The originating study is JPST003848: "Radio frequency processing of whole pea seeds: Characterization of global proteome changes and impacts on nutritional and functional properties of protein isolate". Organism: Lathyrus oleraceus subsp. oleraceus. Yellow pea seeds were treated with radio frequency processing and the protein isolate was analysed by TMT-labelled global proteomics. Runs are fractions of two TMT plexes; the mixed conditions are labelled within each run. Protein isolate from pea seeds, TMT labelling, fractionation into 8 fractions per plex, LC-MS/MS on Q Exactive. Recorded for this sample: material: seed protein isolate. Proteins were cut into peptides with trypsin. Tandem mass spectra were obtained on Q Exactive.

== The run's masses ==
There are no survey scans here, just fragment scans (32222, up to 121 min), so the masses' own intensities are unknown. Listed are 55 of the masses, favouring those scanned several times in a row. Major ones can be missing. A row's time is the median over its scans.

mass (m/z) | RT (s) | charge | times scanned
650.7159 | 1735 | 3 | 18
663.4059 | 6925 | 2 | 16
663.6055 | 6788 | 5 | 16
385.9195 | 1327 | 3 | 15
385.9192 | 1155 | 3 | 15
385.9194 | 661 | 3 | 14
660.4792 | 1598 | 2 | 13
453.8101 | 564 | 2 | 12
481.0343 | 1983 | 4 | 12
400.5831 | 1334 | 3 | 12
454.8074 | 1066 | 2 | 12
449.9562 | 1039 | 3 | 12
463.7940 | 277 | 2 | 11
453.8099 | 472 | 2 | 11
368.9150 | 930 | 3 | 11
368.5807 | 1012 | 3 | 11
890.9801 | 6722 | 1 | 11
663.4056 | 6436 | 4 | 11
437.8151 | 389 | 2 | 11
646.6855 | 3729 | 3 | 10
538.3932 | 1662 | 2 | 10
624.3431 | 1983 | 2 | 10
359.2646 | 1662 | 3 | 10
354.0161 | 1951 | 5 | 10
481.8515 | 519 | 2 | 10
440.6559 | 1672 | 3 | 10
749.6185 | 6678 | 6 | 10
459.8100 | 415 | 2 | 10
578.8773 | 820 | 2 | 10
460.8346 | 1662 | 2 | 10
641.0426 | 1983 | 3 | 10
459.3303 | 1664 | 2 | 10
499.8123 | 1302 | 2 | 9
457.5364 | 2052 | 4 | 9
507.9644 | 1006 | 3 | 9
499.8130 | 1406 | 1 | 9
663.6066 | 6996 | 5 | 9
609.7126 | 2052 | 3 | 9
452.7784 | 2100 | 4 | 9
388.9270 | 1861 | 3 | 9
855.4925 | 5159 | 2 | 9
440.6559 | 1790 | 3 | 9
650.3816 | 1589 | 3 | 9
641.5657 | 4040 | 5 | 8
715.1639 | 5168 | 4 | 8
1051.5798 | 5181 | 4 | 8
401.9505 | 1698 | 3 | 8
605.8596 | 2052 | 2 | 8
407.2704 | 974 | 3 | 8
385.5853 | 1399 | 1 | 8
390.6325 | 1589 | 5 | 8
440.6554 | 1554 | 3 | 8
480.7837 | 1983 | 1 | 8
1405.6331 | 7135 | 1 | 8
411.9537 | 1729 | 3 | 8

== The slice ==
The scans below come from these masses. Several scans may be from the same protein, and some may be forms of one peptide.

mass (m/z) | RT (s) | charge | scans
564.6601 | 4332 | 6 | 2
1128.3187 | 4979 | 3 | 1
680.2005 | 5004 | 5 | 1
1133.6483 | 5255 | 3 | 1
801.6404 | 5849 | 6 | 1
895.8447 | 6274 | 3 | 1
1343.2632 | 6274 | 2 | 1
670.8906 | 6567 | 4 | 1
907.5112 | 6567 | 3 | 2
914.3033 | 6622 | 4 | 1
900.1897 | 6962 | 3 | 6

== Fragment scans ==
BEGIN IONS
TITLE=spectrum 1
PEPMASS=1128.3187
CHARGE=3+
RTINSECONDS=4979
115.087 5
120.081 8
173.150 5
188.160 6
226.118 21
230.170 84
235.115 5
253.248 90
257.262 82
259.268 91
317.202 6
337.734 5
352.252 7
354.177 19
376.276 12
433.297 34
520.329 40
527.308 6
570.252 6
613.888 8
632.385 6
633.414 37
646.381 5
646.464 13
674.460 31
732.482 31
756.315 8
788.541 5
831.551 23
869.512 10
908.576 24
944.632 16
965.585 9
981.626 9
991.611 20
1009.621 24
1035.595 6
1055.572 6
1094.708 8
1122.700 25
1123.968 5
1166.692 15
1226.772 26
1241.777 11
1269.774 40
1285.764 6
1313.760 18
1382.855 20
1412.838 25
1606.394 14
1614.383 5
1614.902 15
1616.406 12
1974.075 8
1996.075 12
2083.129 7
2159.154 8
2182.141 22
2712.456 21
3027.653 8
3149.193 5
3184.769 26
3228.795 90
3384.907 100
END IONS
Best match: [+229.1629]-SK[+229.1629]PRTLFLPQC[+45.9877]TDADFILVVLSGK[+229.1629] isolated at M+1
How sure: 90%
From: a variant or close relative of Vicilin 47k (vc-2, D3VNE2)
Peak annotations: {"230.17": "tag ion", "520.33": "y3", "633.41": "y4", "433.30": "y2", "674.46": "b2", "732.48": "y5", "831.55": "y6", "944.63": "y7", "646.46": "a2", "376.28": "y1", "1974.08": "b13-18", "120.08": "imm. F", "317.20": "b1", "337.73": "b2^2"}

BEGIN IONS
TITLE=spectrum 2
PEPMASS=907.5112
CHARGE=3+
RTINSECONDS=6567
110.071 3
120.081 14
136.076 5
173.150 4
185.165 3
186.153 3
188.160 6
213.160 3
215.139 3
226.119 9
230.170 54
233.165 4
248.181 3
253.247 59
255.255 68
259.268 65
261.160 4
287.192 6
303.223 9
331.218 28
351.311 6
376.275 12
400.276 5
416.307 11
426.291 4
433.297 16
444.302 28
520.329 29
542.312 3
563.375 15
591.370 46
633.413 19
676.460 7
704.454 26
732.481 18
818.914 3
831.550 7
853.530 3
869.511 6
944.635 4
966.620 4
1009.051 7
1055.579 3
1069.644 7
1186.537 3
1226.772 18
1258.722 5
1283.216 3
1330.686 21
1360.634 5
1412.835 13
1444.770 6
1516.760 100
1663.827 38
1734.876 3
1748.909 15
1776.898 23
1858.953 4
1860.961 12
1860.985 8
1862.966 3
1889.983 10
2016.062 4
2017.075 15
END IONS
Best match: (+229.16)-TLFLPQYTDADFILVVLSGK(+229.16) and a sodium ion in place of a proton (+21.982 Da), position not fixed by the fragments
How sure: 45%
Competing matches: (+229.16)-TIFLPQYTDADFILVVLSGK(+229.16) with a sodium ion in place of a proton (+21.982 Da); the site is not settled (prob. 45%)
I/L variants: identical fragment masses.
From: a variant or close relative of Vicilin 47k (vc-2, D3VNE2)
Peak annotations (best match): {"1516.76": "b11", "230.17": "tag ion", "591.37": "b3", "1663.83": "b12", "520.33": "y3", "331.22": "b1", "444.30": "b2", "704.45": "b4", "1776.90": "b13", "1330.69": "b9", "633.41": "y4", "732.48": "y5", "433.30": "y2", "563.38": "a3", "2017.08": "y16", "1748.91": "a13", "120.08": "imm. F", "376.28": "y1", "416.31": "a2", "1889.98": "b14", "303.22": "a1", "226.12": "int PQ", "831.55": "y6", "1009.05": "y16^2", "676.46": "a4", "136.08": "imm. Y", "426.29": "b2-18", "233.17": "int LF-28", "944.64": "y7", "261.16": "int LF", "213.16": "int LV", "185.17": "int LV-28"}

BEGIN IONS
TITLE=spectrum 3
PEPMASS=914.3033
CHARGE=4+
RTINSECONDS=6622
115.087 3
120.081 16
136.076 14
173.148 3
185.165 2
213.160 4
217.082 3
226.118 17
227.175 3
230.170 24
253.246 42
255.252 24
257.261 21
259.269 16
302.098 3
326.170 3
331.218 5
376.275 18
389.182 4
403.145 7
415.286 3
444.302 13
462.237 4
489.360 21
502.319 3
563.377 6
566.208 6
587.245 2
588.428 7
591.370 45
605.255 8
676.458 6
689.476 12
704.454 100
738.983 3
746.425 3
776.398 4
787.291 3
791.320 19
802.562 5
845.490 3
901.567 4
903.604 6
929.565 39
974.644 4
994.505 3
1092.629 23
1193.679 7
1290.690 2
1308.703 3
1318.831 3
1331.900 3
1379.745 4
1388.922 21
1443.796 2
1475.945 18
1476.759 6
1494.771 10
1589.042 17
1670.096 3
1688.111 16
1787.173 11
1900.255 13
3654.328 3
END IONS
Best match: (+229.16)-TLFLPQYTDADFILVVLSGK(+229.16)ATLTVLK(+229.16)
How sure: 99%
From: a variant or close relative of Vicilin 47k (vc-2, D3VNE2)
Peak annotations: {"704.45": "b4", "591.37": "b3", "929.57": "b6", "230.17": "tag ion", "1092.63": "b7", "1388.92": "y9", "489.36": "y2", "376.28": "y1", "1475.95": "y10", "226.12": "int PQ", "1589.04": "y11", "120.08": "imm. F", "1688.11": "y12", "136.08": "imm. Y", "444.30": "b2", "1900.26": "y14", "689.48": "y4", "1787.17": "y13", "1494.77": "b11", "605.26": "int PQYTD", "1193.68": "b8", "403.15": "int TDAD", "588.43": "y3", "676.46": "a4", "903.60": "y6", "563.38": "y12^3", "1476.76": "b11-18", "802.56": "y5", "331.22": "b1", "213.16": "int LV", "389.18": "int PQY", "901.57": "a6", "1379.75": "b10", "974.64": "y7", "502.32": "int SGK(+229.16)", "302.10": "int DAD", "1331.90": "y8", "1308.70": "b9", "415.29": "int GK(+229.16)", "1670.10": "y12-18", "217.08": "int TD", "227.18": "int IL", "1290.69": "b9-18", "185.17": "int LV-28"}

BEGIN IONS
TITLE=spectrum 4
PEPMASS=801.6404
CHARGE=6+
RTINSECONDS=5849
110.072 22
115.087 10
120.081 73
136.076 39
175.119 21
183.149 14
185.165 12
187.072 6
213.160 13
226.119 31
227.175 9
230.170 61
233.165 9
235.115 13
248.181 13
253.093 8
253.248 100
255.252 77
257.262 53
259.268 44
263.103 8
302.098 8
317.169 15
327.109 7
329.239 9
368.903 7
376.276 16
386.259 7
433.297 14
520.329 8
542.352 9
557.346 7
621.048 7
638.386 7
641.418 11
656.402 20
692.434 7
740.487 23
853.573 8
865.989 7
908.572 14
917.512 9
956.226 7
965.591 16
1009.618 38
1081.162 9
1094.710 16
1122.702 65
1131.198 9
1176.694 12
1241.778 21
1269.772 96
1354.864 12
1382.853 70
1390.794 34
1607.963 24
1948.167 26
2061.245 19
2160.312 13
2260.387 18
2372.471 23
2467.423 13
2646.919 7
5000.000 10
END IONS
Best match: (+229.16)-SK(+229.16)PHTLFLPQYTDADFILVVLSGK(+229.16)ATLTVLK(+229.16)SNDR
How sure: 90%
From: a variant or close relative of Vicilin 47k (vc-2, D3VNE2)
Peak annotations: {"1269.77": "b7", "120.08": "imm. F", "1382.85": "b8", "1122.70": "b6", "230.17": "tag ion", "136.08": "imm. Y", "1009.62": "b5", "226.12": "int PQ", "1948.17": "y14", "1607.96": "b10", "2372.47": "y18", "110.07": "imm. H", "1241.78": "a7", "175.12": "y1", "2061.25": "y15", "1094.71": "a6", "908.57": "b4", "2160.31": "y16", "213.16": "int LV", "185.17": "int LV-28", "1354.86": "a8", "227.18": "int IL", "302.10": "int DAD", "263.10": "int DF", "386.26": "b3^2", "621.05": "y13^3", "187.07": "int DA"}

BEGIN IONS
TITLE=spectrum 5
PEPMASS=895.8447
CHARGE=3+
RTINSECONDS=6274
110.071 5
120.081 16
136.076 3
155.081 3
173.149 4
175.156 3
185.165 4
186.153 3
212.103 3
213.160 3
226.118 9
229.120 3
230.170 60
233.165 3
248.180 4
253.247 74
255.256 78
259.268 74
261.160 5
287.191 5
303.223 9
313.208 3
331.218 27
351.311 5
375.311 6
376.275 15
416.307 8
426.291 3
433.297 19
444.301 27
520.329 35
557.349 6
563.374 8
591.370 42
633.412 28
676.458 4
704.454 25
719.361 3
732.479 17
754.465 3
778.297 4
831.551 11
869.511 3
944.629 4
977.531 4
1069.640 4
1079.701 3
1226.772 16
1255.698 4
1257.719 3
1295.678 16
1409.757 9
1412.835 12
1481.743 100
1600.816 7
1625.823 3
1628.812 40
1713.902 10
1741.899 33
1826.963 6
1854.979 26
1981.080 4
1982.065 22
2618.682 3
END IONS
Best match: [+229.1629]-TLFLPQC[+45.9877]TDADFILVVLSGK[+229.1629] isolated at M+1
How sure: 90%
From: a variant or close relative of Vicilin 47k (vc-2, D3VNE2)
Peak annotations: {"230.17": "tag ion", "591.37": "b3", "520.33": "y3", "633.41": "y4", "444.30": "b2", "331.22": "b1", "704.45": "b4", "433.30": "y2", "732.48": "y5", "120.08": "imm. F", "376.28": "y1", "831.55": "y6", "303.22": "a1", "563.37": "a3", "416.31": "a2", "676.46": "a4", "944.63": "y7", "426.29": "b2-18"}

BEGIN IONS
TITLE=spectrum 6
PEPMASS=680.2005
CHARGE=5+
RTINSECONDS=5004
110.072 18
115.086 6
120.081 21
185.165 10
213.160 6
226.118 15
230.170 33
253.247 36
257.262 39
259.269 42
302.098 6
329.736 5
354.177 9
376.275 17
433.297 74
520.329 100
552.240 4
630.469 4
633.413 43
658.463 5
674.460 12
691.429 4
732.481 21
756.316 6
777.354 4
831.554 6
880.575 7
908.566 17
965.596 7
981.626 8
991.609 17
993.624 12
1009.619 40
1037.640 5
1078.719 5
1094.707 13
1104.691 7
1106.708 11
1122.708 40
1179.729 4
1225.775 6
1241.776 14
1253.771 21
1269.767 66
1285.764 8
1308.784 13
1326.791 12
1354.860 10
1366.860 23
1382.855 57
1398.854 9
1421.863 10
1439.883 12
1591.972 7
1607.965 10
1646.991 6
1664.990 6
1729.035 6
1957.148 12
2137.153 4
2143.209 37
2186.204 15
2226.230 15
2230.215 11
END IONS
Best match: (+229.16)-SK(+229.16)PRTLFLPQ(+0.98)YTDADFILVVLSGK(+229.16)
How sure: 50%
Competing matches: (+229.16)-SK(+229.16)PRTLFLPQYTDADFILVVLSGK(+229.16) isolated at M+1 (prob. 40%)
Either deamidation, or the instrument picked a heavier isotope.
From: a variant or close relative of Vicilin 47k (vc-2, D3VNE2)
Peak annotations (best match): {"520.33": "y3", "433.30": "y2", "633.41": "y4", "230.17": "tag ion", "120.08": "imm. F", "732.48": "y5", "376.28": "y1", "674.46": "b2", "831.55": "y6", "302.10": "int DAD"}

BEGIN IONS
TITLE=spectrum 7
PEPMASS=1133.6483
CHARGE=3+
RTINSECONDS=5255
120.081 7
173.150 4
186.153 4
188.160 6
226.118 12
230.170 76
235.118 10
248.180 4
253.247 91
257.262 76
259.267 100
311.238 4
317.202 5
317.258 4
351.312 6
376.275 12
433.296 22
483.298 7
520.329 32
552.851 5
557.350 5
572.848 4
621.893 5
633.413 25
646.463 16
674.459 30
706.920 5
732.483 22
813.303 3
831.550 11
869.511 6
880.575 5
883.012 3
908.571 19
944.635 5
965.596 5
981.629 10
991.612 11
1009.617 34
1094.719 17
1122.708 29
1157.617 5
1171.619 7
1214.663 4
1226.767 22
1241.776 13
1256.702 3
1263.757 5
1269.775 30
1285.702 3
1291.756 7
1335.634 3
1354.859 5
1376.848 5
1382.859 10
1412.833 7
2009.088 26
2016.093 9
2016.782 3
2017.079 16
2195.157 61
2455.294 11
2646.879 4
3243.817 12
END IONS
Best match: (+229.16)-SK(+229.16)PHTLFLPQYTDADFILVVLSGK(+229.16) + a sodium ion in place of a proton (+21.982 Da) (site open)
How sure: 45%
Competing matches: (+229.16)-SK(+229.16)PHTIFLPQYTDADFILVVLSGK(+229.16) with a sodium ion in place of a proton (+21.982 Da); the site is not settled (prob. 45%)
I/L variants: identical fragment masses.
From: a variant or close relative of Vicilin 47k (vc-2, D3VNE2)
Peak annotations (best match): {"230.17": "tag ion", "2195.16": "b15", "1009.62": "b5", "520.33": "y3", "674.46": "b2", "1269.78": "b7", "1122.71": "b6", "2009.09": "b13", "633.41": "y4", "732.48": "y5", "433.30": "y2", "908.57": "b4", "2017.08": "y16", "646.46": "a2", "1241.78": "a7", "376.28": "y1", "226.12": "int PQ", "2455.29": "b17", "991.61": "b5-18", "831.55": "y6", "1382.86": "b8", "235.12": "int PH", "981.63": "a5", "1171.62": "b16^2", "120.08": "imm. F", "317.20": "b1", "552.85": "b6-18^2", "1354.86": "a8", "880.58": "a4", "944.64": "y7"}

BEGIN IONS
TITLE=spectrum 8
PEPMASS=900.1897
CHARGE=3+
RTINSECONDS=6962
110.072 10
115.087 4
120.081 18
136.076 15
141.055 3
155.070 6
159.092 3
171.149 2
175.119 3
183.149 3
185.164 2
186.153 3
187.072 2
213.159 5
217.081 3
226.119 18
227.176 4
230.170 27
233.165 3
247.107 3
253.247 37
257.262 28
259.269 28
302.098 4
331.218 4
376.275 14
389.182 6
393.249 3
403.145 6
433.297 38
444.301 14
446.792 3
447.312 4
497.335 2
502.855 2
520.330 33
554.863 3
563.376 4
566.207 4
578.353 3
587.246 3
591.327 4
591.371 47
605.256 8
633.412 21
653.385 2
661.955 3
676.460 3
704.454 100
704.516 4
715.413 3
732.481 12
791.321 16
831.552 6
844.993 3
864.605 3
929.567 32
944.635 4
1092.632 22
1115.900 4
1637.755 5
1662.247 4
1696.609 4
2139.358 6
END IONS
Best match: (+229.16)-TLFLPQYTDADFILVVLSGK(+229.16)
How sure: 50%
Competing matches: (+229.16)-TIFLPQYTDADFILVVLSGK(+229.16) (prob. 50%)
I/L variants: identical fragment masses.
From: a variant or close relative of Vicilin 47k (vc-2, D3VNE2)
Peak annotations (best match): {"704.45": "b4", "591.37": "b3", "433.30": "y2", "520.33": "y3", "929.57": "b6", "230.17": "tag ion", "1092.63": "b7", "633.41": "y4", "226.12": "int PQ", "120.08": "imm. F", "136.08": "imm. Y", "376.28": "y1", "444.30": "b2", "732.48": "y5", "605.26": "int PQYTD", "831.55": "y6", "403.15": "int TDAD", "389.18": "int PQY", "213.16": "int LV", "944.64": "y7", "331.22": "b1", "302.10": "int DAD", "563.38": "a3", "227.18": "int IL", "676.46": "a4", "217.08": "int TD", "185.16": "int LV-28", "187.07": "int DA"}

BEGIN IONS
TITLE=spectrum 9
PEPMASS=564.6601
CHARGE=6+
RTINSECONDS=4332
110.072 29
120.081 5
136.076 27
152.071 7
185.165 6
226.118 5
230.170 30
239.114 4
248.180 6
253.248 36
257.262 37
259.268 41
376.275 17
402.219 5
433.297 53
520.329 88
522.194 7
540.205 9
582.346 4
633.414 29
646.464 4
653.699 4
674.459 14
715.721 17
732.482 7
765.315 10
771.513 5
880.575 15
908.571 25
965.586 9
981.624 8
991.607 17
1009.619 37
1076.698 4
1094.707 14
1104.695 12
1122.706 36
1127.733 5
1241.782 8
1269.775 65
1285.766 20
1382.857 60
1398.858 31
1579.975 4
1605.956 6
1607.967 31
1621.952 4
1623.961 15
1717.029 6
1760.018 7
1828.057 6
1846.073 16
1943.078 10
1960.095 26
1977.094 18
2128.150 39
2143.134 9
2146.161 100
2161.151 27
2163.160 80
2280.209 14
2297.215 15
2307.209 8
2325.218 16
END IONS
Best match: [+229.1629]-SK[+229.1629]PRTLFLPQC[+45.9877]TDADFILVVLSGK[+229.1629] isolated at M+1
How sure: 85%
From: a variant or close relative of Vicilin 47k (vc-2, D3VNE2)
Peak annotations: {"520.33": "y3", "433.30": "y2", "230.17": "tag ion", "633.41": "y4", "376.28": "y1", "2325.22": "b16", "2297.22": "a16", "674.46": "b2", "2307.21": "b16-18", "732.48": "y5", "771.51": "b3", "120.08": "imm. F", "646.46": "a2"}

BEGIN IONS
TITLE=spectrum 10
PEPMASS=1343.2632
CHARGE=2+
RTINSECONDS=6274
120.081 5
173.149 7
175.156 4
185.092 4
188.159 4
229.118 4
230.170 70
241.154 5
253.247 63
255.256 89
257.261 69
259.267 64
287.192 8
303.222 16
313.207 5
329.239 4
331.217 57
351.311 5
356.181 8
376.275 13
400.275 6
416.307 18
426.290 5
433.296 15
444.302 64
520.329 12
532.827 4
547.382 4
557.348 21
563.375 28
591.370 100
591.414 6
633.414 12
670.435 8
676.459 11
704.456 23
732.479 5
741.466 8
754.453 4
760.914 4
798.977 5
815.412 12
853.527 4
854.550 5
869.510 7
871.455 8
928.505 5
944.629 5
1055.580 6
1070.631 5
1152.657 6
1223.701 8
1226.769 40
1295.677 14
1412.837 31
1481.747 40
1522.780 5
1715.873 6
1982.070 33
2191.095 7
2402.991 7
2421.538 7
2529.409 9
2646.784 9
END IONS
Best match: [+229.1629]-TLFLPQC[+45.9877]TDADFILVVLSGK[+229.1629] isolated at M+1
How sure: 90%
From: a variant or close relative of Vicilin 47k (vc-2, D3VNE2)
Peak annotations: {"591.37": "b3", "230.17": "tag ion", "444.30": "b2", "331.22": "b1", "563.38": "a3", "704.46": "b4", "416.31": "a2", "303.22": "a1", "433.30": "y2", "376.28": "y1", "520.33": "y3", "633.41": "y4", "676.46": "a4", "732.48": "y5", "120.08": "imm. F", "944.63": "y7", "426.29": "b2-18"}

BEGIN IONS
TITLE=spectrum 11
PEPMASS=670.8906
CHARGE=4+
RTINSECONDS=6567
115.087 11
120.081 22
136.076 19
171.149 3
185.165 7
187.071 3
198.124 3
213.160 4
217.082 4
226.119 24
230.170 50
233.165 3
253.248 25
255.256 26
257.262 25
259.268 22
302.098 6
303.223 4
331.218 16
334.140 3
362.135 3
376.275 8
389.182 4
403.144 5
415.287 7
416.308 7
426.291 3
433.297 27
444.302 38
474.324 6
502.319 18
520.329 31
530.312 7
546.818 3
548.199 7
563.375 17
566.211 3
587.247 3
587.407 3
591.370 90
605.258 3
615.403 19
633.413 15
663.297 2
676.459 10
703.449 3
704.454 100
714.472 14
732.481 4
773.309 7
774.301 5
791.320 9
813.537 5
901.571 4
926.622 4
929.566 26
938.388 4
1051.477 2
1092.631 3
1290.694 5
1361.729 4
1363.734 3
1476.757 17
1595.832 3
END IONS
Best match: (+229.16)-TLFLPQYTD(-18.01)ADFILVVLSGK(+229.16)
How sure: 25%
Competing matches: (+229.16)-TLFLPQYT(-18.01)DADFILVVLSGK(+229.16) (prob. 20%); (+229.16)-TIFLPQYT(-18.01)DADFILVVLSGK(+229.16) (prob. 20%); (+229.16)-TLFLPQYTDADFILVVLS(-18.01)GK(+229.16) (prob. 15%)
From: a variant or close relative of Vicilin 47k (vc-2, D3VNE2), if the peptide is right
Peak annotations (best match): {"704.45": "b4", "591.37": "b3", "230.17": "tag ion", "444.30": "b2", "520.33": "y3", "433.30": "y2", "929.57": "b6", "226.12": "int PQ", "120.08": "imm. F", "615.40": "y4-18", "136.08": "imm. Y", "502.32": "y3-18", "563.38": "a3", "1476.76": "b11", "331.22": "b1", "633.41": "y4", "714.47": "y5-18", "676.46": "a4", "376.28": "y1", "416.31": "a2", "415.29": "y2-18", "185.17": "int LV-28", "813.54": "y6-18", "1290.69": "b9", "732.48": "y5", "213.16": "int LV", "389.18": "int PQY", "1361.73": "b10", "926.62": "y7-18", "303.22": "a1", "901.57": "a6", "426.29": "b2-18", "198.12": "int PQ-28", "362.14": "int YTD(-18.01)", "1092.63": "b7", "334.14": "int ADF", "587.25": "int PQYTD(-18.01)", "187.07": "int AD"}

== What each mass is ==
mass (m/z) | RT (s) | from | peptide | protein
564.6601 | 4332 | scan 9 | [+229.1629]-SK[+229.1629]PRTLFLPQC[+45.9877]TDADFILVVLSGK[+229.1629] isolated at M+1 | a variant or close relative of vc-2
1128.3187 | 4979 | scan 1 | [+229.1629]-SK[+229.1629]PRTLFLPQC[+45.9877]TDADFILVVLSGK[+229.1629] isolated at M+1 | a variant or close relative of vc-2
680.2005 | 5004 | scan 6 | (+229.16)-SK(+229.16)PRTLFLPQ(+0.98)YTDADFILVVLSGK(+229.16) (uncertain) | a variant or close relative of vc-2
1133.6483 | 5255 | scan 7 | (+229.16)-SK(+229.16)PHTLFLPQYTDADFILVVLSGK(+229.16) and a sodium ion in place of a proton (+21.982 Da), position not fixed by the fragments (I or L uncertain) | a variant or close relative of vc-2
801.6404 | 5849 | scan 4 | (+229.16)-SK(+229.16)PHTLFLPQYTDADFILVVLSGK(+229.16)ATLTVLK(+229.16)SNDR | a variant or close relative of vc-2
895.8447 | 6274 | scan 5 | [+229.1629]-TLFLPQC[+45.9877]TDADFILVVLSGK[+229.1629] isolated at M+1 | a variant or close relative of vc-2
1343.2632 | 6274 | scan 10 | [+229.1629]-TLFLPQC[+45.9877]TDADFILVVLSGK[+229.1629] isolated at M+1 | a variant or close relative of vc-2
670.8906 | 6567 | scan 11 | (+229.16)-TLFLPQYTD(-18.01)ADFILVVLSGK(+229.16) (only a guess) | a variant or close relative of vc-2, if the peptide is right
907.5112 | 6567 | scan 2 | (+229.16)-TLFLPQYTDADFILVVLSGK(+229.16) + a sodium ion in place of a proton (+21.982 Da) (site open) (I or L uncertain) | a variant or close relative of vc-2
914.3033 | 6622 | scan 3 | (+229.16)-TLFLPQYTDADFILVVLSGK(+229.16)ATLTVLK(+229.16) | a variant or close relative of vc-2
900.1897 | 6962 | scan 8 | (+229.16)-TLFLPQYTDADFILVVLSGK(+229.16) (I or L uncertain) | a variant or close relative of vc-2

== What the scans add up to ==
- Scans 1, 2, 3, 4, 5, 6, 7, 8, 9 and 10: 7 peptides of Vicilin 47k (vc-2, D3VNE2) or of its close relatives. Scan 11 may belong here too.